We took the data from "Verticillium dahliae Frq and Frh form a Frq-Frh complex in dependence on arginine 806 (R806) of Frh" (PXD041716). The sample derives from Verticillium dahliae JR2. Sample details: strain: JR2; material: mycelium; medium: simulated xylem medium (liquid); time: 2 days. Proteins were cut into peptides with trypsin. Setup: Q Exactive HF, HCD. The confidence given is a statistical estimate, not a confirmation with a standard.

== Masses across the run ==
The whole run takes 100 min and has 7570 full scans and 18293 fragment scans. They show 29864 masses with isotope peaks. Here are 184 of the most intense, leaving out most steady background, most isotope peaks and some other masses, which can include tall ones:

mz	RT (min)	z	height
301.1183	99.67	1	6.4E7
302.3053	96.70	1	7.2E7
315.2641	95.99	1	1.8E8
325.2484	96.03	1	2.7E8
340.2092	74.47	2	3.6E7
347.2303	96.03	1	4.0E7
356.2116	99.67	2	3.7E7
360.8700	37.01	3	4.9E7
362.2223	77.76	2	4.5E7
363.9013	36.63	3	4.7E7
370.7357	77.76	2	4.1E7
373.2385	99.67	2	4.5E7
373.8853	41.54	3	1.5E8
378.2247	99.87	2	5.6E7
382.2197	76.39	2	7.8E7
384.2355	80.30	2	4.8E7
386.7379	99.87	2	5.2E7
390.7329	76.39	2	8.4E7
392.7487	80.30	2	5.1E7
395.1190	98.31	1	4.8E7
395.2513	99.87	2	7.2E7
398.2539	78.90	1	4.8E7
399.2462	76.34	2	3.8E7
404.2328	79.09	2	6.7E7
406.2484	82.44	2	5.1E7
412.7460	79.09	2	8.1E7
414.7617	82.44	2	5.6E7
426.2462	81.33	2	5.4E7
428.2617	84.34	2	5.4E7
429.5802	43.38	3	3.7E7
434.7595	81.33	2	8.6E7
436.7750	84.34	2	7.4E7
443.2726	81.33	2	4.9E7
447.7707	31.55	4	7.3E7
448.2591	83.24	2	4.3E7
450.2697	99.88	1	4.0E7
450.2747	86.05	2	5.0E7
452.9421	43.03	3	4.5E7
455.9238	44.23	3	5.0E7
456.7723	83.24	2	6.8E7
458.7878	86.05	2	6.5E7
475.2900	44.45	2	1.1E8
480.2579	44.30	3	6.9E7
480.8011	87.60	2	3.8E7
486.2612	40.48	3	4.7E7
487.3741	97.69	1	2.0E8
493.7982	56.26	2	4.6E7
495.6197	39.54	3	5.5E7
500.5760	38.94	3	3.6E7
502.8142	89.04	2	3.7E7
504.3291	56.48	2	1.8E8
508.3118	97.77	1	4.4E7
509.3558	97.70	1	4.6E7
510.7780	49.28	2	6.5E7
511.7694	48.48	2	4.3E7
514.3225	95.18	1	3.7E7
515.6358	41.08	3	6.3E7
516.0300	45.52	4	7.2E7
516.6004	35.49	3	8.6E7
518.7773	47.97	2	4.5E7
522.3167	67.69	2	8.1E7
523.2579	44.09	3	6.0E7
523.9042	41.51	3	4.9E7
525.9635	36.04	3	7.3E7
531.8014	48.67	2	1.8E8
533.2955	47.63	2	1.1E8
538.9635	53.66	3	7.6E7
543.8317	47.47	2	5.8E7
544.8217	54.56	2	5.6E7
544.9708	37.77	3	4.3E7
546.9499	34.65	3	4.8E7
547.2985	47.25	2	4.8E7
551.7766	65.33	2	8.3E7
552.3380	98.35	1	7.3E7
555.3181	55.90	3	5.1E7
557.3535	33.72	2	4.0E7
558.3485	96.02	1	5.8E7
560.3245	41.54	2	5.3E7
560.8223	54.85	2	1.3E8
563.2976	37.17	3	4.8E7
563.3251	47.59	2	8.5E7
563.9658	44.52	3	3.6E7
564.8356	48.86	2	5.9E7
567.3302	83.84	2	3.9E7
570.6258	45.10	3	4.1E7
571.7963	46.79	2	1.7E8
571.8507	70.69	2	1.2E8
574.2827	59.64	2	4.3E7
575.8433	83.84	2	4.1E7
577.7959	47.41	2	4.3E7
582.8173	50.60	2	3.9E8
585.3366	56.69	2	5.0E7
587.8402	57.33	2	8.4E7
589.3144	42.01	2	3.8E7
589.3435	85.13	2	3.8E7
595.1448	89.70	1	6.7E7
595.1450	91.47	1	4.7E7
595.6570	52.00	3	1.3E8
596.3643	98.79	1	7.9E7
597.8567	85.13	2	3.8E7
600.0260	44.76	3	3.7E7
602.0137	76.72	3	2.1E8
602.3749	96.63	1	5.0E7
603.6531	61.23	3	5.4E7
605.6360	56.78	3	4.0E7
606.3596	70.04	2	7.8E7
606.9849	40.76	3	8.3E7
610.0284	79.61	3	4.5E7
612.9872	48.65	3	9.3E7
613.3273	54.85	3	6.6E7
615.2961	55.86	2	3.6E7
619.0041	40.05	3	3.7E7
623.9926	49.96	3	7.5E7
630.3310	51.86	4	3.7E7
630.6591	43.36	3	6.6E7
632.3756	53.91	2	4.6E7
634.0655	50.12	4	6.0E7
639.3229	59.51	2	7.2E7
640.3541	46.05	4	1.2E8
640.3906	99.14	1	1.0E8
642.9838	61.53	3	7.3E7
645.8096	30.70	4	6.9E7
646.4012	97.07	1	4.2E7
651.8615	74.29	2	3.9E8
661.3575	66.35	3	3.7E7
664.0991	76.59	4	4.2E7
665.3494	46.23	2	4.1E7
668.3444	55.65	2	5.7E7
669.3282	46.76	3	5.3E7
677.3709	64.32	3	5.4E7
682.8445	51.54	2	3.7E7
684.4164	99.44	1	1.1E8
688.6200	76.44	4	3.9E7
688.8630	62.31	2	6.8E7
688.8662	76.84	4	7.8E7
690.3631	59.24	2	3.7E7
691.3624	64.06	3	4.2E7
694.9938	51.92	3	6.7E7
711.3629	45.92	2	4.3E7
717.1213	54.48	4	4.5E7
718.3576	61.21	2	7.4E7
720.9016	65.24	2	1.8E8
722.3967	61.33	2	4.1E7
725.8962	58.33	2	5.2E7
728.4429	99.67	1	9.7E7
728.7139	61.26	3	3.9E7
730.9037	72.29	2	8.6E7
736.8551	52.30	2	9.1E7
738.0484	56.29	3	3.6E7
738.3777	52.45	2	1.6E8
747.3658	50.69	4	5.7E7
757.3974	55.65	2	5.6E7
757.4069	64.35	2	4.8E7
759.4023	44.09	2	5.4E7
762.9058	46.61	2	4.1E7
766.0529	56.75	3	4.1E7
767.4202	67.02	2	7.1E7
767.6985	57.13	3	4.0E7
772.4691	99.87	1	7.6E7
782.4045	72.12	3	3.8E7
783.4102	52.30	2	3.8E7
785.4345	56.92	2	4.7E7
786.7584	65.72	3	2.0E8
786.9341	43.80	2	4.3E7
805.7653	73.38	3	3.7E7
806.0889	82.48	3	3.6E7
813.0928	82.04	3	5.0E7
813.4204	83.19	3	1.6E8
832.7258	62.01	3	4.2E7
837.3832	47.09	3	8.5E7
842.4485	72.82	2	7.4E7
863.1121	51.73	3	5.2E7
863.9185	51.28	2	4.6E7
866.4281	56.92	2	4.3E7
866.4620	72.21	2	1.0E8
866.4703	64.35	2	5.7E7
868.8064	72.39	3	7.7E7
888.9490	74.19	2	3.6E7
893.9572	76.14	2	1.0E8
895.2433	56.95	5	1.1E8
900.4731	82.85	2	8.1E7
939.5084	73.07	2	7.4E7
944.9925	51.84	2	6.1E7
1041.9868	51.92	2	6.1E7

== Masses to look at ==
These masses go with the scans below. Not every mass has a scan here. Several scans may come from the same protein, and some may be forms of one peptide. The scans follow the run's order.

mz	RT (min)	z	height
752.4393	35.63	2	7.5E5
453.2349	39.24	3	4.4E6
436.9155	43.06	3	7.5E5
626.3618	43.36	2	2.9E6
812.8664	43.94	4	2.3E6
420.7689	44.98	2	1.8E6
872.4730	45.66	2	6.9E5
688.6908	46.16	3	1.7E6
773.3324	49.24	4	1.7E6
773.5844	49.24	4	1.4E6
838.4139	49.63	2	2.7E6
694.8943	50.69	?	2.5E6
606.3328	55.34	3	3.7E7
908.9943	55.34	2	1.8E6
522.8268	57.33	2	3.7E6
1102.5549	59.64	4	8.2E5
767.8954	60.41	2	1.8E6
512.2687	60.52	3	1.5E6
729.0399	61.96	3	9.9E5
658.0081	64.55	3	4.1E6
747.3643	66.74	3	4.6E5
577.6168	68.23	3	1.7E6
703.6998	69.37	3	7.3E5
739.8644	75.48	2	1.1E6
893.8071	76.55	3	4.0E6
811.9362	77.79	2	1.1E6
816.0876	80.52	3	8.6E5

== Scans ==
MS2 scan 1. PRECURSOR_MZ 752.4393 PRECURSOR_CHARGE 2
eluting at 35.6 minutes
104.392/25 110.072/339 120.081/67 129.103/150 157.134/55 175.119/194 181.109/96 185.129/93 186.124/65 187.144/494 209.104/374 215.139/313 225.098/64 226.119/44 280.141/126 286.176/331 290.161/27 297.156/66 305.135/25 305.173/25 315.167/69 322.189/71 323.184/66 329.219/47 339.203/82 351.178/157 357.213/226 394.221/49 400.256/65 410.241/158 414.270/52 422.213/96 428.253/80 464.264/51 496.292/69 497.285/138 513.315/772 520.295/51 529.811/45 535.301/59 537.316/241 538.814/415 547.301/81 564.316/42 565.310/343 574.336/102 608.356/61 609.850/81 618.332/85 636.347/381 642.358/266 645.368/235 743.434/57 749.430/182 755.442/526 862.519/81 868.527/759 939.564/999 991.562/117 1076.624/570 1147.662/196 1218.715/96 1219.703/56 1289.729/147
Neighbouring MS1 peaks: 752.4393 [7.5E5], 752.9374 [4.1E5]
Fragment ions:
ion	m/z
immonium H	110.072
internal IA-CO	157.134
y1	175.119
internal AH-CO	181.109
internal IA	185.129
a2	187.144
internal AH	209.104
b2	215.139
internal PGA	226.119
internal AAH	280.141
b3	286.176
internal HAI	322.189
a4	329.219
b4-H2O	339.203
internal AAAH	351.178
b4	357.213
a5	400.256
b5-H2O	410.241
b5	428.253
y5	513.315
y10-H2O++	529.811
a6	537.316
y10++	538.814
b6-H2O	547.301
b12-H2O++	564.316
b6	565.310
y11++	574.336
a7	608.356
y12++	609.850
b7-H2O	618.332
b7	636.347
y6	642.358
y13++	645.368
parent-H2O++	743.434
b8	749.430
y7	755.442
b9	862.519
y8	868.527
y9	939.564
b10	991.562
y10	1076.624
y11	1147.662
y13	1289.729
Interpretation: TIAAAHAIIEPGAIR
Confidence: high
Protein: Cupin type-1 domain-containing protein (BJF96_g6168, A0A2J8DTG0)

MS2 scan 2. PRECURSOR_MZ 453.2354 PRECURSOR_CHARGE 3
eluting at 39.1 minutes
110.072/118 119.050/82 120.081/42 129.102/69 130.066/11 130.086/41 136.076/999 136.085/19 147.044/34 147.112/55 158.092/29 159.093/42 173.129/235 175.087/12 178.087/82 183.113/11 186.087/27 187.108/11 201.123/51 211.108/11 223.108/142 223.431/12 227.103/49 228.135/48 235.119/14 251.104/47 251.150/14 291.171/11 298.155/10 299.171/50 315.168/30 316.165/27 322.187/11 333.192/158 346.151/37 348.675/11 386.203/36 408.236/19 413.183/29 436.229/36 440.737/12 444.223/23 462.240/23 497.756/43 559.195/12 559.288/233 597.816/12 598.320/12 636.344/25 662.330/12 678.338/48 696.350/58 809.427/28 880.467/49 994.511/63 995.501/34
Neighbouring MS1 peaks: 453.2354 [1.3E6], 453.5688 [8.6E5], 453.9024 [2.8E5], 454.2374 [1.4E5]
Fragment ions:
ion	m/z
immonium H	110.072
y1-H2O	129.102
y1-NH3	130.086
immonium Y	136.076
y1	147.112
internal NA-CO	158.092
immonium W	159.093
internal SL-CO	173.129
internal SL-H2O	183.113
internal NA	186.087
internal SL	201.123
a2	223.108
internal PE	227.103
internal LN	228.135
internal HP	235.119
b2	251.104
internal LH	251.150
internal LNA	299.171
internal SLN	315.168
y2-NH3	316.165
internal ALH	322.187
y2	333.192
y5++	348.675
internal SLNA	386.203
internal PEW	413.183
internal NALH	436.229
y7++	440.737
y3-H2O	444.223
y3	462.240
y8++	497.756
y4	559.288
y10++	597.816
y10++ 13C	598.320
y5-H2O	678.338
y5	696.350
y6	809.427
y7	880.467
y8	994.511
Interpretation: YSLNALHPEWK
Confidence: high
Protein: Aminopeptidase (BJF96_g7534, A0AA45AK47)

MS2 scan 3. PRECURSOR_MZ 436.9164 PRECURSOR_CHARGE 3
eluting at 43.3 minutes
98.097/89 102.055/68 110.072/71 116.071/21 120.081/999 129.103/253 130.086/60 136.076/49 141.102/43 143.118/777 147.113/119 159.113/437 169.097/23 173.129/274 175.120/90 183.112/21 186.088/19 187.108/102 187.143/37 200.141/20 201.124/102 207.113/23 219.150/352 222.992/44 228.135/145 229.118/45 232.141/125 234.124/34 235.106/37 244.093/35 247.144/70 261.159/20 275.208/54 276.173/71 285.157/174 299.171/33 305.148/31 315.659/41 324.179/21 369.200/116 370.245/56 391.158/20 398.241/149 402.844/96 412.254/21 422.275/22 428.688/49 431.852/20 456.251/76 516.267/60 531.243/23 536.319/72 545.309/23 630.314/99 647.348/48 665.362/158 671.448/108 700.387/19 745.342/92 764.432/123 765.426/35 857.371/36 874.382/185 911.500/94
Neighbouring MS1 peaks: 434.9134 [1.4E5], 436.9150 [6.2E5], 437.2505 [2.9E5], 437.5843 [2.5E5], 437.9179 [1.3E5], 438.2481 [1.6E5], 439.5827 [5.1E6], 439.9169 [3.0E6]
Fragment ions:
ion	m/z
immonium E	102.055
immonium F	120.081
y1-H2O	129.103
y1-NH3	130.086
a1	143.118
y1	147.113
a2	200.141
internal VE-CO	201.124
internal FV-CO	219.150
b2	228.135
internal VE	229.118
internal EN	244.093
internal FV	247.144
internal LF	261.159
y2	275.208
internal FK	276.173
b3	285.157
y5-H2O++	324.179
a4	370.245
b4	398.241
y3	422.275
y7++	456.251
y4	536.319
b5	545.309
y5-H2O	647.348
y5	665.362
y6	764.432
y7	911.500
Interpretation: (cam)-LGGLFVENFKK
Confidence: medium
Protein: Phosphoenolpyruvate carboxykinase (ATP) (VDGE_07446, A0A444RQC2), if the peptide is right

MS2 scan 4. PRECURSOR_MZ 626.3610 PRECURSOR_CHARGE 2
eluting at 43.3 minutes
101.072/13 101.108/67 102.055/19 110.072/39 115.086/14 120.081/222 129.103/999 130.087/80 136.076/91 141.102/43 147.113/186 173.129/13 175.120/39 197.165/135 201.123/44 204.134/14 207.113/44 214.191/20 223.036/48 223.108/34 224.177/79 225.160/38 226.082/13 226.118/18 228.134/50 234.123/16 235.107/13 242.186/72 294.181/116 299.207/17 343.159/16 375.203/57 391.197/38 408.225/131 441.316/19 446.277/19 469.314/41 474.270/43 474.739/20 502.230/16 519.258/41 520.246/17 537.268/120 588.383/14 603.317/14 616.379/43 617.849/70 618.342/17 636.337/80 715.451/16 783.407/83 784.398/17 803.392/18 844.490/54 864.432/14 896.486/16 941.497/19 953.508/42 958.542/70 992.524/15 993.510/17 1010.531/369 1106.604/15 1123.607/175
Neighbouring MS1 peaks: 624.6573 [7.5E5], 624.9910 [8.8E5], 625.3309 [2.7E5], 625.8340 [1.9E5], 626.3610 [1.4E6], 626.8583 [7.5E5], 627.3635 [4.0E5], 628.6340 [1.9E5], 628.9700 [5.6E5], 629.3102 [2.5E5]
Fragment ions:
ion	m/z
a1	101.108
immonium E	102.055
immonium F	120.081
y1-H2O	129.103
y1-NH3	130.087
y1	147.113
a2	214.191
b2-H2O	224.177
b2-NH3	225.160
internal LGG	228.134
b2	242.186
y2	294.181
b3	299.207
internal VEN	343.159
internal GGLF	375.203
y3-NH3	391.197
y3	408.225
a5	441.316
b5	469.314
y4-H2O	519.258
y4-NH3	520.246
y4	537.268
a6	588.383
b6	616.379
parent-NH3++	617.849
y5	636.337
b7	715.451
y6	783.407
b8	844.490
y7	896.486
y8	953.508
b9	958.542
y9-H2O	992.524
y9-NH3	993.510
y9	1010.531
y10	1123.607
Interpretation: KLGGLFVENFK
Confidence: high
Protein: Phosphoenolpyruvate carboxykinase (ATP) (VDGE_07446, A0A444RQC2)

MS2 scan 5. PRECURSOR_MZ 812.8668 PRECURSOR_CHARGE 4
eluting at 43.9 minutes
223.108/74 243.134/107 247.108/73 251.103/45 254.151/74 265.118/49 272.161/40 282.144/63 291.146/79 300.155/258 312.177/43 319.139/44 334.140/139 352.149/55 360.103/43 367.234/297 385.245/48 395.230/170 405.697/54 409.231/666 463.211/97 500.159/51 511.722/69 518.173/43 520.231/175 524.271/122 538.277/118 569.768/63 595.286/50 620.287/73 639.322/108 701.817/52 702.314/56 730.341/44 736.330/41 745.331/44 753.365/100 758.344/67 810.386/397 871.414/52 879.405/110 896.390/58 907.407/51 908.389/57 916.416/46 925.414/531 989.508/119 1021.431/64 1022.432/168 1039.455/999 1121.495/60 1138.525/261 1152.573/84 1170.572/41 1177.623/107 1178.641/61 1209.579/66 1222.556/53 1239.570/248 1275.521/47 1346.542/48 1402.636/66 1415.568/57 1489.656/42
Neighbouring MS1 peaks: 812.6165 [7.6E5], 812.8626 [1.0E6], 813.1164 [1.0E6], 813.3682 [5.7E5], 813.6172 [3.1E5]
Fragment ions:
ion	m/z
internal SY-CO	223.108
internal IE	243.134
internal YT-H2O	247.108
internal SY	251.103
internal YT	265.118
a3	272.161
b3-H2O	282.144
b3	300.155
y2	312.177
internal SYT-H2O	334.140
internal SYT	352.149
internal EDD	360.103
b4-H2O	395.230
y7++	405.697
y3	409.231
y8++	463.211
y9-NH3++	511.722
y9++	520.231
b5-H2O	524.271
y4	538.277
y10++	569.768
y11++	620.287
y5	639.322
y12++	701.817
y12++ 13C	702.314
y13++	745.331
y6	753.365
y7	810.386
y8-H2O	907.407
y8-NH3	908.389
y8	925.414
b9-H2O	989.508
y9-NH3	1022.432
y9	1039.455
y10-NH3	1121.495
y10	1138.525
b10-H2O	1152.573
b10	1170.572
y11-NH3	1222.556
y11	1239.570
y12	1402.636
y13	1489.656
Interpretation: EGLIELTHNYGTEDDASYTVNN(deam)GNTEPHR picked at isotope +1
Confidence: fairly high
Protein: Lactoylglutathione lyase (GLO1, Q1PS19)

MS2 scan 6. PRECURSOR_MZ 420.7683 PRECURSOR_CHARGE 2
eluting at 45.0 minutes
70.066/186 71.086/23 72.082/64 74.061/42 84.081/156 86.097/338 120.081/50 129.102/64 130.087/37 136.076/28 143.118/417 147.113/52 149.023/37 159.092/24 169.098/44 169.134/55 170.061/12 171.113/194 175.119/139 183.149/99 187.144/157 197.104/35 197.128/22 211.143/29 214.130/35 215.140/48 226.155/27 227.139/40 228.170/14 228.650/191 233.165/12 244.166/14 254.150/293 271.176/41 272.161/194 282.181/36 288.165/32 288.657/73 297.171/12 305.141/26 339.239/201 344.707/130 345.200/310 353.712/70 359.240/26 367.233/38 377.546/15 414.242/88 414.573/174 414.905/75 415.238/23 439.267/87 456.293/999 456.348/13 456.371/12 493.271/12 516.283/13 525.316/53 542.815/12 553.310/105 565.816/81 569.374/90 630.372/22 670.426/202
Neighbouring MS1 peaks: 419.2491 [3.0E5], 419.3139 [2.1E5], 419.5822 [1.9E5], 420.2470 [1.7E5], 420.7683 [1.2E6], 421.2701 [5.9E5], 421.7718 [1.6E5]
Fragment ions:
ion	m/z
immonium P	70.066
immonium T	74.061
immonium L/I	86.097
a2	143.118
internal PA	169.098
b2	171.113
y1	175.119
internal IP-CO	183.149
internal LT-CO	187.144
internal LT-H2O	197.128
internal IP	211.143
internal LT	215.140
y4++	228.650
a3	244.166
b3-H2O	254.150
y2-NH3	271.176
b3	272.161
internal IPA	282.181
y3	359.240
b4-H2O	367.233
y4-NH3	439.267
y4	456.293
y5	569.374
y6	670.426
Interpretation: GLTIPALR
Confidence: high
Protein: glutamate--tRNA ligase (BJF96_g6786, A0AA44WE97)

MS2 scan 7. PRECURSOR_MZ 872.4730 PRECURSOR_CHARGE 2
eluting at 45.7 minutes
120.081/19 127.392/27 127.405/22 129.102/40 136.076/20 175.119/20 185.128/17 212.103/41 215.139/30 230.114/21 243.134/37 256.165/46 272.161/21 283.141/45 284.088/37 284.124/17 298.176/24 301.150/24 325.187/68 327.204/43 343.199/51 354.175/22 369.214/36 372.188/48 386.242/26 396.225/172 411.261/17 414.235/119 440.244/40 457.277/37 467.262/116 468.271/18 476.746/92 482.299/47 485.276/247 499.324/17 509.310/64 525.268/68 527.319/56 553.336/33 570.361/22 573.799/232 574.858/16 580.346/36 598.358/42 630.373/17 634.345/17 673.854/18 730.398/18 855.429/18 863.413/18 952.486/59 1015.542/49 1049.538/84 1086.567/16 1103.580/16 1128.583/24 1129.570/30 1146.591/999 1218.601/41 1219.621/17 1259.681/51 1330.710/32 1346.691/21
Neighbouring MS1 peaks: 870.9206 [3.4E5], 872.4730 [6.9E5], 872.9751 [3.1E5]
Fragment ions:
ion	m/z
y1	175.119
internal AL	185.128
b3-H2O	212.103
b3	230.114
internal ALA	256.165
internal SAL	272.161
b4-H2O	325.187
internal ALAA	327.204
b4	343.199
a5	386.242
b5-H2O	396.225
b5	414.235
a6	457.277
b6-H2O	467.262
y10++	476.746
b6	485.276
y11++	525.268
a7	570.361
y12++	573.799
b7-H2O	580.346
b7	598.358
y9	855.429
y10	952.486
y11	1049.538
y12-H2O	1128.583
y12-NH3	1129.570
y12	1146.591
b15	1330.710
Interpretation: ASALAALPPPPSADAAPAR
Confidence: high
Protein: Oxidation resistance protein 1 (BJF96_g8333, A0AA45AIB2)

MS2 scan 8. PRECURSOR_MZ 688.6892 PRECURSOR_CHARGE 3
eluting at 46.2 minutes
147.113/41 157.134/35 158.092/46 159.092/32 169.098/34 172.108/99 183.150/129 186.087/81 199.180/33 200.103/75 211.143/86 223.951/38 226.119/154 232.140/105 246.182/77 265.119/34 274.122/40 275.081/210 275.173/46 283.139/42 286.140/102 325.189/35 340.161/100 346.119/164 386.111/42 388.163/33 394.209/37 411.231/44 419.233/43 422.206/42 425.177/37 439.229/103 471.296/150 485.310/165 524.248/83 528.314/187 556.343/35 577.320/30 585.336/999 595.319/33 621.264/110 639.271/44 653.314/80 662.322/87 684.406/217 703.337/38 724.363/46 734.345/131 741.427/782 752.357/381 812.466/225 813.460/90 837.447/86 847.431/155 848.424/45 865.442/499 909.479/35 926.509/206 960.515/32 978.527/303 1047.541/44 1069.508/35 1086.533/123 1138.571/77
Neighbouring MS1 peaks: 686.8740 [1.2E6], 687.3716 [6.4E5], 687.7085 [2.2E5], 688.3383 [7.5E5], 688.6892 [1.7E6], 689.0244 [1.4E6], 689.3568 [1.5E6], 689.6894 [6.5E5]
Fragment ions:
ion	m/z
y1	147.113
internal NA-CO	158.092
internal NA	186.087
internal PQ	226.119
y2	246.182
internal LC(cam)	274.122
internal C(cam)N	275.081
internal GPQ	283.139
internal PQV	325.189
internal GGPQ	340.161
internal C(cam)NA	346.119
internal LC(cam)N	388.163
b4	425.177
y4	471.296
b5	524.248
y5	528.314
y6	585.336
b6-H2O	621.264
b6	639.271
b12-H2O++	653.314
b12++	662.322
y7	684.406
a7	724.363
b7-H2O	734.345
y8	741.427
b7	752.357
y9	812.466
a8	837.447
b8-H2O	847.431
b8	865.442
y10-NH3	909.479
y10	926.509
b9-H2O	960.515
b9	978.527
y11-NH3	1069.508
y11	1086.533
Interpretation: ETGHVDLLLC(cam)NAGVGGPQVK
Confidence: high
Protein: Uncharacterized protein (VDGE_21773, A0A444RQ07)

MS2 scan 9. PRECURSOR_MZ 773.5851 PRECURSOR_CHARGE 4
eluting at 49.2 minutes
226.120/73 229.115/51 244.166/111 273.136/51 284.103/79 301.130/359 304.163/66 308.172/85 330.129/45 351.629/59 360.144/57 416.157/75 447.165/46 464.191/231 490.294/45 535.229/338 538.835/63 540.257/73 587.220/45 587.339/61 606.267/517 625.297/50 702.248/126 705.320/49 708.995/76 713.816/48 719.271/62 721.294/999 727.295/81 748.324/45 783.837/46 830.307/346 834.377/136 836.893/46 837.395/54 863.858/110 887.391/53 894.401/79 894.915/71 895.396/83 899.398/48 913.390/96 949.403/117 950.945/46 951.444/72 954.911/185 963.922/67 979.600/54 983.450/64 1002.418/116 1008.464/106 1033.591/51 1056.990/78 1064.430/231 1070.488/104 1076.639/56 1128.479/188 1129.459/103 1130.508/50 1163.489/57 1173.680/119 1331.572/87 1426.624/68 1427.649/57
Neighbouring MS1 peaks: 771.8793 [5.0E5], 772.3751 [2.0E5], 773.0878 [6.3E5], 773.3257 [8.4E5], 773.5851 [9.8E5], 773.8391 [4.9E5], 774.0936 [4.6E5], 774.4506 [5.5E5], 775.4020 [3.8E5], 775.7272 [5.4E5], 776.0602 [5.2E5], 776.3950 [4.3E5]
Fragment ions:
ion	m/z
internal QP	226.120
a2	273.136
b2	301.130
y2	304.163
internal GHI	308.172
internal VDD	330.129
b6++	351.629
b3	416.157
y3-NH3	447.165
y3	464.191
y4	535.229
b5	587.220
y5	606.267
b6	702.248
y6	721.294
b13++	727.295
b14++	783.837
b7	830.307
y7	834.377
b15++	863.858
y15++	887.391
b16++	913.390
y8	949.403
b17-H2O++	954.911
b17++	963.922
y9	1064.430
b20++	1128.479
y20++	1130.508
y10	1163.489
Interpretation: YHN(deam)GNDQPQGFGHIC(cam)VTVDDIDAAC(cam)ER picked at isotope +2
Confidence: fairly high
Protein: Lactoylglutathione lyase (GLO1, Q1PS19)

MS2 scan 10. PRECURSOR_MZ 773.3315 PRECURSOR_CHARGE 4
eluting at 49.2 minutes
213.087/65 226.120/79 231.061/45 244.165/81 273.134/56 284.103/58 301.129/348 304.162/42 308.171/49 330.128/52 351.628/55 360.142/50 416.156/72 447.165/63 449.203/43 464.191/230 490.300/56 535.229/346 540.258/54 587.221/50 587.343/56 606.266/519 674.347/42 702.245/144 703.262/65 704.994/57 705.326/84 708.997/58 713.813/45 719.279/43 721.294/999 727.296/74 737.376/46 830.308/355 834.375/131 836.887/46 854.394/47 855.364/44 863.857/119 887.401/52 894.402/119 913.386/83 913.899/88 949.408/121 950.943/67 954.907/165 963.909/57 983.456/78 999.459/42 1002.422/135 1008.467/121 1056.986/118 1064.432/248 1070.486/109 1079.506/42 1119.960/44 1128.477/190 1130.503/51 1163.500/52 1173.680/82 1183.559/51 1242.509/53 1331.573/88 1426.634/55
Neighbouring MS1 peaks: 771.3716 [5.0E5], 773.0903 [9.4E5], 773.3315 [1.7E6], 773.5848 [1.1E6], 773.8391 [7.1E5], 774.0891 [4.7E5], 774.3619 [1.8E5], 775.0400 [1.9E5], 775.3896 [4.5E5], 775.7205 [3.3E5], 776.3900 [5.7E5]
Fragment ions:
ion	m/z
internal QP	226.120
internal DD	231.061
a2	273.134
b2	301.129
y2	304.162
internal GHI	308.171
internal VDD	330.128
b6++	351.628
b3	416.156
y3-NH3	447.165
y3	464.191
y4	535.229
b5	587.221
y5	606.266
b6	702.245
y6	721.294
b13++	727.296
b7	830.308
y7	834.375
b15++	863.857
y15++	887.401
b16++	913.386
y8	949.408
b17-H2O++	954.907
b17++	963.909
y9	1064.432
b20-NH3++	1119.960
b20++	1128.477
y20++	1130.503
y10	1163.500
Interpretation: YHN(deam)GNDQPQGFGHIC(cam)VTVDDIDAAC(cam)ER picked at isotope +1
Confidence: fairly high
Protein: Lactoylglutathione lyase (GLO1, Q1PS19)

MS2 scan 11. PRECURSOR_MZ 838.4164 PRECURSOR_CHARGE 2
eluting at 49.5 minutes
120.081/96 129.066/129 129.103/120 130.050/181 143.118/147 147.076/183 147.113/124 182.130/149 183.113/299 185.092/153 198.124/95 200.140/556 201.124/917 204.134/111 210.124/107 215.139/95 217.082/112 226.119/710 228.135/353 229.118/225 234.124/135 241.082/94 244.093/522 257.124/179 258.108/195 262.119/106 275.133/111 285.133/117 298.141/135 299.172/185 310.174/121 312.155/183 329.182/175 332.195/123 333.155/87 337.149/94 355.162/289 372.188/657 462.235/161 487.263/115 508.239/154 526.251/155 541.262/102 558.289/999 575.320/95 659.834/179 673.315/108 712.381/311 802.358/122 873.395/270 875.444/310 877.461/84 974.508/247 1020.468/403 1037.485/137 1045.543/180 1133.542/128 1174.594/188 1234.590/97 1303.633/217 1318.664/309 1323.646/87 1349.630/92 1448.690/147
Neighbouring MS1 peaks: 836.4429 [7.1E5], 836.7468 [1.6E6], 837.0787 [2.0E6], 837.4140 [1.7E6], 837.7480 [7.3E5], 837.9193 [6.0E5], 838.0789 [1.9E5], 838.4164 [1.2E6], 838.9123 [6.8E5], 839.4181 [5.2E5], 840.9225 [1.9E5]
Fragment ions:
ion	m/z
immonium F	120.081
y1-H2O	129.103
y1	147.113
a2	200.140
y2-NH3	201.124
b2-H2O	210.124
b2	228.135
b3-NH3	310.174
y3	332.195
b5-NH3	526.251
y5-NH3	541.262
y5	558.289
y6	673.315
y7	802.358
y8	873.395
y9	1020.468
y10	1133.542
y11	1234.590
y12	1349.630
y13	1448.690
Interpretation: QVVDTLFAEDPENAK
Confidence: high
Protein: Cupin type-1 domain-containing protein (BJF96_g6168, A0A2J8DTG0)

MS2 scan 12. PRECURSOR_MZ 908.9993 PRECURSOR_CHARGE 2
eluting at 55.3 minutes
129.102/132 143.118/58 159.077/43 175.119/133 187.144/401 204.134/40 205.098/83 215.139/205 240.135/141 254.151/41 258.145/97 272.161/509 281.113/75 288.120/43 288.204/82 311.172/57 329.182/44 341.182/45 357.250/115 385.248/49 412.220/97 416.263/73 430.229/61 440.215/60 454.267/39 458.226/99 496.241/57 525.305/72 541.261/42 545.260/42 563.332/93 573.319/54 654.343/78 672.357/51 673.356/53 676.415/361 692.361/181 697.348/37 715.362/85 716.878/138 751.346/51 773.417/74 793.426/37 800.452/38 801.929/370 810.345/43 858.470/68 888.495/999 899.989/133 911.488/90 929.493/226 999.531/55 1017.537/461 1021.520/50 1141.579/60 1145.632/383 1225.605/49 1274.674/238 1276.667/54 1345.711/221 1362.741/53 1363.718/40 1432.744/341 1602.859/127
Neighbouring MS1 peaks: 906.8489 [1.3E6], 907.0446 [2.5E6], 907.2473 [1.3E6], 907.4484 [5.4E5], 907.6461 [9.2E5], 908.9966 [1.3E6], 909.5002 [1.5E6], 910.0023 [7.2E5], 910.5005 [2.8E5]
Fragment ions:
ion	m/z
internal SA	159.077
y1	175.119
a2	187.144
internal FG	205.098
b2	215.139
internal EK-H2O	240.135
b3-H2O	254.151
internal EK	258.145
b3	272.161
internal SAE	288.120
y2	288.204
internal AEK-H2O	311.172
internal AEK	329.182
a4	357.250
b4	385.248
y4	416.263
b5-H2O	454.267
internal AEKE	458.226
b6-H2O	525.305
y5	563.332
y10++	573.319
b7-H2O	654.343
b7	672.357
y12++	673.356
y6	676.415
b13-H2O++	692.361
y13++	716.878
y14++	773.417
b8	800.452
y15++	801.929
y16++	858.470
y8	888.495
parent-H2O++	899.989
b9-H2O	911.488
b9	929.493
y9-H2O	999.531
y9	1017.537
b11	1141.579
y10	1145.632
y11	1274.674
y12	1345.711
y13	1432.744
y15	1602.859
Interpretation: TIGLSAEKEPDIFGAIR
Confidence: high
Protein: Phosphoenolpyruvate carboxykinase (ATP) (VDGE_07446, A0A444RQC2)

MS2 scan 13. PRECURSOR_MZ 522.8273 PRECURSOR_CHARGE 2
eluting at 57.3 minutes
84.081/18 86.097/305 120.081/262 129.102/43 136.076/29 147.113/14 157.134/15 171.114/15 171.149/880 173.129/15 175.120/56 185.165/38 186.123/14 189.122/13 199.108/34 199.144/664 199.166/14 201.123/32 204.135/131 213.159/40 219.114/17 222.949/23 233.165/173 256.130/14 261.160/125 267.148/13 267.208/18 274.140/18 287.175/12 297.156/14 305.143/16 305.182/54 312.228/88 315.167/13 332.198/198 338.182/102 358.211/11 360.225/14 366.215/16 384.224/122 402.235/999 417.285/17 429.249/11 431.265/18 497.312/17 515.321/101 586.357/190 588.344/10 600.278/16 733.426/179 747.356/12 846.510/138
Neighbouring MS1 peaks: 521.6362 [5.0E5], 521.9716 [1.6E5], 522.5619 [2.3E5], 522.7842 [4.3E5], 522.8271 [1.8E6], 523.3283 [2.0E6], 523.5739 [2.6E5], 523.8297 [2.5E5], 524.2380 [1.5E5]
Fragment ions:
ion	m/z
immonium K-NH3	84.081
immonium L/I	86.097
immonium F	120.081
y1-H2O	129.102
y1	147.113
internal PT-CO	171.114
a2	171.149
internal VL-CO	185.165
y2-H2O	186.123
internal PT	199.108
b2	199.144
y2	204.135
internal VL	213.159
internal FA	219.114
internal LF-CO	233.165
internal PTG	256.130
internal LF	261.160
y3-H2O	287.175
y3	305.182
b3	312.228
internal LFA	332.198
y7-H2O++	358.211
y4-H2O	384.224
y4	402.235
internal FAIP	429.249
internal VLFA	431.265
y5-H2O	497.312
y5	515.321
y6	586.357
y7	733.426
y8	846.510
Interpretation: VVLFAIPTGK
Confidence: high
Protein: glutamate--tRNA ligase (BJF96_g6786, A0AA44WE97)

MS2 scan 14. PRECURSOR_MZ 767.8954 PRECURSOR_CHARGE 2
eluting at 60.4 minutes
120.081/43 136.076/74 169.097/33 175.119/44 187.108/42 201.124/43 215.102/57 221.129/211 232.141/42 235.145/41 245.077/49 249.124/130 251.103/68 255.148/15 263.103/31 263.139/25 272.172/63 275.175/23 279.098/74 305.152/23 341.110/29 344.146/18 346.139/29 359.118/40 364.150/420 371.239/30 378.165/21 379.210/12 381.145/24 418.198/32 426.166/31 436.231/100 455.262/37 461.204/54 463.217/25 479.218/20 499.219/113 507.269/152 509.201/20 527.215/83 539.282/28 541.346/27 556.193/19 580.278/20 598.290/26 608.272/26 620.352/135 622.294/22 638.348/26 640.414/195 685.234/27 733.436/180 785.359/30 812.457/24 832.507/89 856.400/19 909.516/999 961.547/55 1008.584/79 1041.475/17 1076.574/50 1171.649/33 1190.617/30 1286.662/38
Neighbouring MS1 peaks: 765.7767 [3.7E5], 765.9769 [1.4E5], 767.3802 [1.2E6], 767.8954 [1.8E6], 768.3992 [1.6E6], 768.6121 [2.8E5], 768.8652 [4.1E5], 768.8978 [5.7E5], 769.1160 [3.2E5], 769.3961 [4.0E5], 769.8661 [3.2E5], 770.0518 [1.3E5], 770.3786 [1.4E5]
Fragment ions:
ion	m/z
immonium F	120.081
immonium Y	136.076
y1	175.119
internal DV-CO	187.108
internal DV	215.102
a2	221.129
internal YV-CO	235.145
b2	249.124
internal DY-CO	251.103
y2-NH3	255.148
internal FD	263.103
internal YV	263.139
y2	272.172
internal DY	279.098
b3-H2O	346.139
b3	364.150
y3	371.239
internal DYV	378.165
internal FDY	426.166
y9++	455.262
a4	499.219
b4-H2O	509.201
b4	527.215
internal PGDVGI	539.282
y5	541.346
b5-H2O	608.272
y6	640.414
y8	812.457
y9	909.516
y10	1008.584
y11	1171.649
Interpretation: TFDYVPGDVGIVPR
Confidence: high
Protein: Cupin type-1 domain-containing protein (BJF96_g6168, A0A2J8DTG0)

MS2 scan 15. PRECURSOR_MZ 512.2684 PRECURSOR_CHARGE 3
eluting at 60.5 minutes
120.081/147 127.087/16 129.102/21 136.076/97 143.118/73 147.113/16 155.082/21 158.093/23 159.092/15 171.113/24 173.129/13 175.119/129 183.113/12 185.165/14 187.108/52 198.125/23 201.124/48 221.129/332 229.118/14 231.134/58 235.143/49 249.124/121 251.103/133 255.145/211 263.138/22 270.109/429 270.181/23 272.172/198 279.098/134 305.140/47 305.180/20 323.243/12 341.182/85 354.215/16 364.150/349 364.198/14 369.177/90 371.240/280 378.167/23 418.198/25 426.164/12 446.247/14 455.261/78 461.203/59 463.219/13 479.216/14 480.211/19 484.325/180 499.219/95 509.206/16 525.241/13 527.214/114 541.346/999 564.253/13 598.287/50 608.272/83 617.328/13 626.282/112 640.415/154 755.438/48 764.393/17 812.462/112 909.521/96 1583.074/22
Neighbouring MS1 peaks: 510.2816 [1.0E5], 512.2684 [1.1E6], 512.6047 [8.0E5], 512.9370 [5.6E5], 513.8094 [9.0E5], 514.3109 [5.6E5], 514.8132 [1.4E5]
The same neutral mass as scan 14, at another charge and at about the same time. The peaks in common include that scan's y1, y2, y3, y5, y6, y8, y9 and y9++.
Fragment ions:
ion	m/z
immonium F	120.081
internal PG-CO	127.087
immonium Y	136.076
internal GI-CO	143.118
internal PG	155.082
y1-NH3	158.093
internal GI	171.113
y1	175.119
a2	221.129
internal YV-CO	235.143
b2	249.124
internal DY-CO	251.103
y2-NH3	255.145
internal YV	263.138
internal PGD	270.109
internal VGI	270.181
y2	272.172
internal DY	279.098
y3-NH3	354.215
b3	364.150
internal VPGD	369.177
y3	371.240
internal DYV	378.167
internal FDY	426.164
y9++	455.261
y4	484.325
a4	499.219
b4-H2O	509.206
b4	527.214
y5	541.346
a5	598.287
b5-H2O	608.272
b5	626.282
y6	640.415
y7	755.438
y8	812.462
y9	909.521
Interpretation: TFDYVPGDVGIVPR
Confidence: high
Protein: Cupin type-1 domain-containing protein (BJF96_g6168, A0A2J8DTG0)

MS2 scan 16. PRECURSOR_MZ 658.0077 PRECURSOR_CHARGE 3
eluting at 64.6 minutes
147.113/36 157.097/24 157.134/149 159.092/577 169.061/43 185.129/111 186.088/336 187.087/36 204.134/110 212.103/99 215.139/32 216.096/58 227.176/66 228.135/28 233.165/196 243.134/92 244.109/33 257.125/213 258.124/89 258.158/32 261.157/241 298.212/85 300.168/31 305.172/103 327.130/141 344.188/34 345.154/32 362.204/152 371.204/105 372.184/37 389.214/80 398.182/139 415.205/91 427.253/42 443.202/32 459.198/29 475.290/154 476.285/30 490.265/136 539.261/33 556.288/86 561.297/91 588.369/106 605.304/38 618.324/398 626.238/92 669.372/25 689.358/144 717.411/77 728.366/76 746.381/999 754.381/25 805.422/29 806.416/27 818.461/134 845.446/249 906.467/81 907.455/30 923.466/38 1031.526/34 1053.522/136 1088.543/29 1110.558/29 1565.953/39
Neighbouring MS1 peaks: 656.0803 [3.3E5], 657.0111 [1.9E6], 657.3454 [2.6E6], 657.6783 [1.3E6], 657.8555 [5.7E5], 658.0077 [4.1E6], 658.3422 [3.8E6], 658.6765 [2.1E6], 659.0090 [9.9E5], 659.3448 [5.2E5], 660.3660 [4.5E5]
Fragment ions:
ion	m/z
y1	147.113
internal VG	157.097
immonium W	159.092
b2-NH3	169.061
b2	186.088
y2	204.134
internal NT	216.096
internal LL	227.176
internal LN	228.135
internal GW	244.109
b3	257.125
internal AW	258.124
y3	261.157
internal TGW	345.154
y4-H2O	371.204
y4-NH3	372.184
y4	389.214
a4	415.205
b4	443.202
internal NTGW	459.198
y5	490.265
b5-NH3	539.261
b5	556.288
y6	561.297
y7	618.324
b6	669.372
y8	689.358
y9-H2O	728.366
y9	746.381
y10	845.446
b9-H2O	923.466
y11	1031.526
y12	1088.543
Interpretation: ANAWLLNTGWVGAGATQGGK
Confidence: high
Protein: Phosphoenolpyruvate carboxykinase (ATP) (VDGE_07446, A0A444RQC2)

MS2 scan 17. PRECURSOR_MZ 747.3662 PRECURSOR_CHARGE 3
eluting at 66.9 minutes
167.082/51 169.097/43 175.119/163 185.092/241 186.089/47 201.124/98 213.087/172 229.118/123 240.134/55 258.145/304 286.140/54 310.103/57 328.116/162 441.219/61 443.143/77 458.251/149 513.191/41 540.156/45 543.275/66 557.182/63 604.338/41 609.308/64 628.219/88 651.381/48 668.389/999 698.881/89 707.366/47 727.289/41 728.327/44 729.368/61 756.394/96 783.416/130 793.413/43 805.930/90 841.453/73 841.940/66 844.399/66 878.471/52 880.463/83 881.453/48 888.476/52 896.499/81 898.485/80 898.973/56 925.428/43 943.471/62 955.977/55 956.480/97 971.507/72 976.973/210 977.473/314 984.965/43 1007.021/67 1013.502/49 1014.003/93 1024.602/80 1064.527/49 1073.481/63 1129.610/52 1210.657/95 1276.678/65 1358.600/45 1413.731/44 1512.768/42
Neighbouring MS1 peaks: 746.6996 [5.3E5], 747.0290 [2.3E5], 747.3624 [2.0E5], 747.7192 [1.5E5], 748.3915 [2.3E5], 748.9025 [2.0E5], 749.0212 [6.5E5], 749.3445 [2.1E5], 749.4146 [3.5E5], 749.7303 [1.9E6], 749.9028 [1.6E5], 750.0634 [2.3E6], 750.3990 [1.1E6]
Fragment ions:
ion	m/z
y1	175.119
a2	185.092
internal NA	186.089
internal LD-CO	201.124
b2	213.087
internal LD	229.118
internal EK-H2O	240.134
internal EK	258.145
internal AVD	286.140
b3-H2O	310.103
b3	328.116
y3-NH3	441.219
b4	443.143
y3	458.251
internal PDDNA	513.191
b5-NH3	540.156
b5	557.182
b6	628.219
y5	668.389
y12++	698.881
b7	727.289
b14++	728.327
y13++	756.394
y6	783.416
y14++	805.930
y15++	841.453
y7	896.499
y16++	898.485
y17++	955.977
y17++ 13C	956.480
y18++	1013.502
y18++ 13C	1014.003
y8	1024.602
y10	1210.657
Interpretation: DPDDNAVDSVGEKLDPLPWR picked at isotope +2
Confidence: high
Protein: Cupin type-1 domain-containing protein (BJF96_g6168, A0A2J8DTG0)

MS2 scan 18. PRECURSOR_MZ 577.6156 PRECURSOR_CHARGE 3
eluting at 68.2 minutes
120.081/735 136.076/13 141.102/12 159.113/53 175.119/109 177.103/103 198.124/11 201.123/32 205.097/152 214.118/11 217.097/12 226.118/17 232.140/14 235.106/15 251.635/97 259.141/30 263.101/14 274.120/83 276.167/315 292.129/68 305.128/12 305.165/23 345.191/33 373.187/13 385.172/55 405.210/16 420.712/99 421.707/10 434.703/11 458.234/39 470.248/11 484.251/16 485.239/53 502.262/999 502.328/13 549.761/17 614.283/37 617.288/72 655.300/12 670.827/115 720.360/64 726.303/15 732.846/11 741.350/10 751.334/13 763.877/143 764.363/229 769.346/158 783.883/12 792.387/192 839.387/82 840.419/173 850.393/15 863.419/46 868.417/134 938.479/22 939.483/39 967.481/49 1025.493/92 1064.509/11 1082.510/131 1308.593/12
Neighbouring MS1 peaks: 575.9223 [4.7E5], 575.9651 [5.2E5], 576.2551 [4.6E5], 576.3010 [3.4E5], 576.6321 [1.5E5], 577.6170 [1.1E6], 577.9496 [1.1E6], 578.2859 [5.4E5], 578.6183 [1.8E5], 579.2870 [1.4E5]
Fragment ions:
ion	m/z
immonium F	120.081
y1	175.119
a2	177.103
b2	205.097
internal NV	214.118
internal FD-CO	235.106
y4++	251.635
y2-NH3	259.141
internal FD	263.101
b3-H2O	274.120
y2	276.167
b3	292.129
b4-H2O	373.187
y3	405.210
y4-H2O	484.251
y4-NH3	485.239
y4	502.262
y10++	614.283
y5	617.288
b6	655.300
y11++	670.827
y12++	720.360
a7	741.350
b7-H2O	751.334
y13++	763.877
y6	764.363
b7	769.346
y14++	792.387
a8	840.419
y7	863.419
b8	868.417
b9	967.481
Interpretation: FGSVLENVVFDPETR with a sodium ion in place of a proton (+21.982 Da) (unlocalised)
Confidence: fairly high
Protein: Phosphoenolpyruvate carboxykinase (ATP) (VDGE_07446, A0A444RQC2)

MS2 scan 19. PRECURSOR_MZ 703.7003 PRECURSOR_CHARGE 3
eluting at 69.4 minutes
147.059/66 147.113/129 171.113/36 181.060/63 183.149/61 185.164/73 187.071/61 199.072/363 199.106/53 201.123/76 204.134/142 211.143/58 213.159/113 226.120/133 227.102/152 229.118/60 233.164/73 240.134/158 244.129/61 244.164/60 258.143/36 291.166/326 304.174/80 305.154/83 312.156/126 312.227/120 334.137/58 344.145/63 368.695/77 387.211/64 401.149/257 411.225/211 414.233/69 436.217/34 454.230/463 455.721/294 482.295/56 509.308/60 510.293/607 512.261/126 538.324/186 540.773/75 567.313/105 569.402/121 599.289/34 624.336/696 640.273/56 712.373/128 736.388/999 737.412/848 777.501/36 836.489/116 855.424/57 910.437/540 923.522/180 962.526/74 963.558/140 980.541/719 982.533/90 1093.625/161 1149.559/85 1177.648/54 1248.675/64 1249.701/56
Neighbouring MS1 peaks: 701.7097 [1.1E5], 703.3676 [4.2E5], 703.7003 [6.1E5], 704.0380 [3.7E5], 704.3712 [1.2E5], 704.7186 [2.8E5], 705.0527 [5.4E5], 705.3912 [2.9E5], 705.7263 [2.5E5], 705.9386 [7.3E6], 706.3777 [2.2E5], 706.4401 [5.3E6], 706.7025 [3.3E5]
Fragment ions:
ion	m/z
y1	147.113
y5	569.402
y7	777.501
y9	963.558
y11	1177.648
y12	1248.675
Interpretation: AGEDDILFADVADAHPLIVK
Confidence: medium
Protein: Protein YAE1 (VDGE_01816, A0A444S458), if the peptide is right

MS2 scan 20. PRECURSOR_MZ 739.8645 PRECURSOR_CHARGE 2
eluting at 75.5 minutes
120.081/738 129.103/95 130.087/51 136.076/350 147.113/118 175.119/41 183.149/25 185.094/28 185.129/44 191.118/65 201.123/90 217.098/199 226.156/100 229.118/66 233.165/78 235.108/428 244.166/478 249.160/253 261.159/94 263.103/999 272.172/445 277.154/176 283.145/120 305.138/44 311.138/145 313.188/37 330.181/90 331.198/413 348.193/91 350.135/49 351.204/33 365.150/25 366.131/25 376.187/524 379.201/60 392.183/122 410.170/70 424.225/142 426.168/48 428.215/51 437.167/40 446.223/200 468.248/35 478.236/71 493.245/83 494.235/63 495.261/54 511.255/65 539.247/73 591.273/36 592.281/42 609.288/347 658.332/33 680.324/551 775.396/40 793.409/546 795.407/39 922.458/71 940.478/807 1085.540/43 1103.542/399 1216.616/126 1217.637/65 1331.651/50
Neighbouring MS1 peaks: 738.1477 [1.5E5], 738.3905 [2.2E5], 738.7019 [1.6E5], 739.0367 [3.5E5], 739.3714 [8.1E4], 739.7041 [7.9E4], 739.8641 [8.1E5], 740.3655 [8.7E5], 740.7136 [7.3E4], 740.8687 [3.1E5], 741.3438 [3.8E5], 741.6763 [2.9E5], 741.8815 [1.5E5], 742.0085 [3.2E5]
Fragment ions:
ion	m/z
immonium F	120.081
y1-H2O	129.103
y1-NH3	130.087
immonium Y	136.076
y1	147.113
internal SP	185.094
internal LA	185.129
internal DL-CO	201.123
y2-H2O	226.156
internal DL	229.118
internal FL-CO	233.165
a2	235.108
y2	244.166
internal LY-CO	249.160
internal FL	261.159
b2	263.103
internal LY	277.154
internal YF-CO	283.145
internal YF	311.138
y3-H2O	313.188
y3	331.198
a3	348.193
internal AYD	350.135
internal YDS	366.131
b3	376.187
internal DLY	392.183
internal LYF	424.225
y4-H2O	428.215
internal AYDS	437.167
y4	446.223
internal YFLA	495.261
a4	511.255
b4	539.247
y5-H2O	591.273
y5	609.288
y6	680.324
y7-H2O	775.396
y7	793.409
y8-H2O	922.458
y8	940.478
y9-H2O	1085.540
y9	1103.542
y10	1216.616
y11	1331.651
Interpretation: FDLYFLAYDSPK
Confidence: high
Protein: Lactoylglutathione lyase (GLO1, Q1PS19)

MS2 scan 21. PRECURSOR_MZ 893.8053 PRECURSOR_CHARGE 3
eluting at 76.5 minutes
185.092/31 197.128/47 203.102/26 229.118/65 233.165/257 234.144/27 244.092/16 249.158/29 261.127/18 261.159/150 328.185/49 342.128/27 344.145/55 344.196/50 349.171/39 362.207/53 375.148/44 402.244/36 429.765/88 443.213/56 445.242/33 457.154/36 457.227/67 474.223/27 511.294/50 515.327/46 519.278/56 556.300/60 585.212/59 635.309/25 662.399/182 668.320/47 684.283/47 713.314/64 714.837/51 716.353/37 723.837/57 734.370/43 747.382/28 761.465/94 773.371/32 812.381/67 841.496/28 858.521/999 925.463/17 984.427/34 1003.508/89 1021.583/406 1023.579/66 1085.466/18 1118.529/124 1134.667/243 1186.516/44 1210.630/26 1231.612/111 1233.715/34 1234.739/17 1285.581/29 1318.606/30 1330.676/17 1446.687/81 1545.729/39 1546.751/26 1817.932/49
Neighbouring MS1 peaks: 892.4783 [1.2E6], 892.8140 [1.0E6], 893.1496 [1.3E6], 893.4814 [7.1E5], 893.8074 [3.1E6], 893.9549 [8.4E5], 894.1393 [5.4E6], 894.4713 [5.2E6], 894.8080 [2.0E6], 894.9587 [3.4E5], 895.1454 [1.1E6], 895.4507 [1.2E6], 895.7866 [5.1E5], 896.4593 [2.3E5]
Fragment ions:
ion	m/z
internal TT-H2O	185.092
internal PV	197.128
internal TT	203.102
a2	233.165
internal DQ	244.092
b2	261.159
internal PED	342.128
b3-H2O	344.196
b3	362.207
internal TTGD	375.148
y3	402.244
y7++	429.765
b4-H2O	445.242
internal PEDD	457.154
y8++	511.294
y4	515.327
internal PEDDQ	585.212
b6	635.309
y5	662.399
internal PEDDQV	684.283
b13-H2O++	714.837
b7-H2O	716.353
b13++	723.837
b7	734.370
y6	761.465
b14++	773.371
y7-NH3	841.496
y7	858.521
y8	1021.583
y9	1134.667
y10	1233.715
b12	1318.606
b13	1446.687
b14	1545.729
y15	1817.932
Interpretation: FLTTGDVKPEDDQVLYPVFLNLR
Confidence: high
Protein: Aminopeptidase (BJF96_g7534, A0AA45AK47)
Looks chimeric with: LDLDVLDGAQDLGLDSK [z=2] - b2 229.118, y2 234.144, y3 349.171, b4 457.227, y5 519.278, b5 556.300, y7 747.382, y10 1003.508, y11 1118.529, y12 1231.612, y13 1330.676

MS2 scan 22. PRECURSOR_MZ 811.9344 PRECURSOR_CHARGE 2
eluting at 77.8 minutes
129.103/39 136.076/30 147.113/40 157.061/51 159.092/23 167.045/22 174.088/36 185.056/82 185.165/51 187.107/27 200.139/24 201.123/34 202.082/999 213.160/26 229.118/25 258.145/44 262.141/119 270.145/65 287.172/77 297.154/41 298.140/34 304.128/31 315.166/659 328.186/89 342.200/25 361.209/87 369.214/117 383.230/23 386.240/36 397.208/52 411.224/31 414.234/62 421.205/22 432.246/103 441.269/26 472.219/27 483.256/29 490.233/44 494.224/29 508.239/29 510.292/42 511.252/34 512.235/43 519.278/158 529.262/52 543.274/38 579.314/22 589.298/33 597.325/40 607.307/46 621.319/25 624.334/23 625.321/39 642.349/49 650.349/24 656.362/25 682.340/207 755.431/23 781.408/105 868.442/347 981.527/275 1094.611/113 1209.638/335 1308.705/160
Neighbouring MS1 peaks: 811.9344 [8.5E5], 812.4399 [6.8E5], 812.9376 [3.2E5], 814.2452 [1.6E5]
Fragment ions:
ion	m/z
y1-H2O	129.103
immonium Y	136.076
y1	147.113
a2	174.088
b2-NH3	185.056
internal LV-CO	185.165
internal SV	187.107
internal LS	201.123
b2	202.082
internal LV	213.160
internal DL	229.118
internal SAV	258.145
y2	262.141
a3	287.172
b3-H2O	297.154
b3-NH3	298.140
b3	315.166
internal LVD	328.186
internal DLL	342.200
y3	361.209
a4	386.240
b4-NH3	397.208
b4	414.234
internal VYSA	421.205
y4	432.246
internal LVDL	441.269
b5-H2O	511.252
b5-NH3	512.235
y5	519.278
b5	529.262
b6-H2O	624.334
b6-NH3	625.321
b6	642.349
y6	682.340
b7	755.431
y7	781.408
y8	868.442
y9	981.527
y10	1094.611
y11	1209.638
y12	1308.705
Interpretation: SNLVDLLSVYSAVDK
Confidence: high
Protein: homocitrate synthase (BJF96_g1292, A0A2J8E7U1)

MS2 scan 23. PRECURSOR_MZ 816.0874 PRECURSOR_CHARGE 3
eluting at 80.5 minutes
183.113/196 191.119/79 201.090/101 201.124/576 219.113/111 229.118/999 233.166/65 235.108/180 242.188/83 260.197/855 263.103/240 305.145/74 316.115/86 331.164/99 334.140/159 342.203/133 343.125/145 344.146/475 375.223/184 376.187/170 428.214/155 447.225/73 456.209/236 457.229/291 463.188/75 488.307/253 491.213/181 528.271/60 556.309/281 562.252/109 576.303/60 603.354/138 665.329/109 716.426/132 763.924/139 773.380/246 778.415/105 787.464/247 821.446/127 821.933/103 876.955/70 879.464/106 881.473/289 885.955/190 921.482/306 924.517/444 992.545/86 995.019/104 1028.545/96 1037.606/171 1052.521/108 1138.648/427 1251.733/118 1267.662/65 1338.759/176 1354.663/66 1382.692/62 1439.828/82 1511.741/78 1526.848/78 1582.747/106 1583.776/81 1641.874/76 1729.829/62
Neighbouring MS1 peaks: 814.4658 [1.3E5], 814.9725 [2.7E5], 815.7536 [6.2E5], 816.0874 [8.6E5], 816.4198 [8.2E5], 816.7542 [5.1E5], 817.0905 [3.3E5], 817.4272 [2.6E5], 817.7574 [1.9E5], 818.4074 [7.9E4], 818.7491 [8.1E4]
Fragment ions:
ion	m/z
internal FA-CO	191.119
a2	201.124
internal FA	219.113
b2	229.118
internal DF-CO	235.108
y2-H2O	242.188
y2	260.197
internal DF	263.103
internal AED	316.115
internal DFA	334.140
b3	342.203
internal DLD	344.146
y3	375.223
internal LDF	376.187
internal LDFA	447.225
b4	457.229
y4	488.307
internal DLDF	491.213
y6	716.426
y14++	763.924
y7	787.464
y15++	821.446
y16-H2O++	876.955
y16++	885.955
y17++	921.482
y8	924.517
y18++	995.019
y9	1037.606
y19++	1052.521
y10	1138.648
y11	1251.733
y12	1338.759
y13	1439.828
y14	1526.848
y15	1641.874
b16	1729.829
Interpretation: IDLDFAEDSTSITLHALDIDIK picked at isotope +1
Confidence: high
Protein: Aminopeptidase (BJF96_g7534, A0AA45AK47)

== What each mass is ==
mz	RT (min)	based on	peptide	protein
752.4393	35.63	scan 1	TIAAAHAIIEPGAIR	Cupin type-1 domain-containing protein (A0A2J8DTG0)
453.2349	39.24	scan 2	YSLNALHPEWK	Aminopeptidase (A0AA45AK47)
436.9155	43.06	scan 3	(cam)-LGGLFVENFKK (uncertain)	Phosphoenolpyruvate carboxykinase (ATP) (A0A444RQC2), if the peptide is right
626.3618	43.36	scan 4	KLGGLFVENFK	Phosphoenolpyruvate carboxykinase (ATP) (A0A444RQC2)
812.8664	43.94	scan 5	EGLIELTHNYGTEDDASYTVNN(deam)GNTEPHR picked at isotope +1	GLO1
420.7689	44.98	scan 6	GLTIPALR	glutamate--tRNA ligase (A0AA44WE97)
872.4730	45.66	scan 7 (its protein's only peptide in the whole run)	ASALAALPPPPSADAAPAR	Oxidation resistance protein 1 (A0AA45AIB2) (rests on one peptide)
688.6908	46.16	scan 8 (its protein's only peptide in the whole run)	ETGHVDLLLC(cam)NAGVGGPQVK	Uncharacterized protein (A0A444RQ07) (rests on one peptide)
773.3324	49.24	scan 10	YHN(deam)GNDQPQGFGHIC(cam)VTVDDIDAAC(cam)ER picked at isotope +1	GLO1
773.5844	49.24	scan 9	YHN(deam)GNDQPQGFGHIC(cam)VTVDDIDAAC(cam)ER picked at isotope +2	GLO1
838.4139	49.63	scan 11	QVVDTLFAEDPENAK	Cupin type-1 domain-containing protein (A0A2J8DTG0)
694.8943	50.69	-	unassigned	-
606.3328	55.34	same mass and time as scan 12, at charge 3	TIGLSAEKEPDIFGAIR	Phosphoenolpyruvate carboxykinase (ATP) (A0A444RQC2)
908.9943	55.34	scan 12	TIGLSAEKEPDIFGAIR	Phosphoenolpyruvate carboxykinase (ATP) (A0A444RQC2)
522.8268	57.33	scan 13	VVLFAIPTGK	glutamate--tRNA ligase (A0AA44WE97)
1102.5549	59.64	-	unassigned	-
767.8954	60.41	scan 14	TFDYVPGDVGIVPR	Cupin type-1 domain-containing protein (A0A2J8DTG0)
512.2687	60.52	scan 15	TFDYVPGDVGIVPR	Cupin type-1 domain-containing protein (A0A2J8DTG0)
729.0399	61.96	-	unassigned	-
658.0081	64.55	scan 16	ANAWLLNTGWVGAGATQGGK	Phosphoenolpyruvate carboxykinase (ATP) (A0A444RQC2)
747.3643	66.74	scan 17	DPDDNAVDSVGEKLDPLPWR picked at isotope +2	Cupin type-1 domain-containing protein (A0A2J8DTG0)
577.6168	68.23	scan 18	FGSVLENVVFDPETR + a sodium ion in place of a proton (+21.982 Da) (site open)	Phosphoenolpyruvate carboxykinase (ATP) (A0A444RQC2)
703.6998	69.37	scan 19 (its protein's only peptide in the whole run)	AGEDDILFADVADAHPLIVK (uncertain)	Protein YAE1 (A0A444S458), if the peptide is right (rests on one peptide)
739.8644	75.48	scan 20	FDLYFLAYDSPK	GLO1
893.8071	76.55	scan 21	FLTTGDVKPEDDQVLYPVFLNLR	Aminopeptidase (A0AA45AK47)
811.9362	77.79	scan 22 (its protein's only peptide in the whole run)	SNLVDLLSVYSAVDK	homocitrate synthase (A0A2J8E7U1) (rests on one peptide)
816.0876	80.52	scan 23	IDLDFAEDSTSITLHALDIDIK picked at isotope +1	Aminopeptidase (A0AA45AK47)

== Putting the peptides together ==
- Scans 1, 11, 14, 15 and 17: 4 peptides of Cupin type-1 domain-containing protein (BJF96_g6168, A0A2J8DTG0). These scans cover residues 53-72, 320-334, 366-379 and 420-434 of its 464 residues.
- Scans 2, 21 and 23: 3 peptides of Aminopeptidase (BJF96_g7534, A0AA45AK47). These scans cover residues 124-145, 426-436 and 564-586 of its 948 residues.
- Scans 4, 12, 16 and 18: 4 peptides of Phosphoenolpyruvate carboxykinase (ATP) (VDGE_07446, A0A444RQC2). These scans cover residues 361-392, 507-526 and 591-601 of its 618 residues. Scan 3 may belong here too.
- Scans 5, 9, 10 and 20: 3 peptides of Lactoylglutathione lyase (GLO1, Q1PS19). These scans cover residues 80-91, 103-131 and 275-301 of its 346 residues.
- Scans 6 and 13: 2 peptides of glutamate--tRNA ligase (BJF96_g6786, A0AA44WE97). These scans cover residues 390-397 and 616-625 of its 626 residues.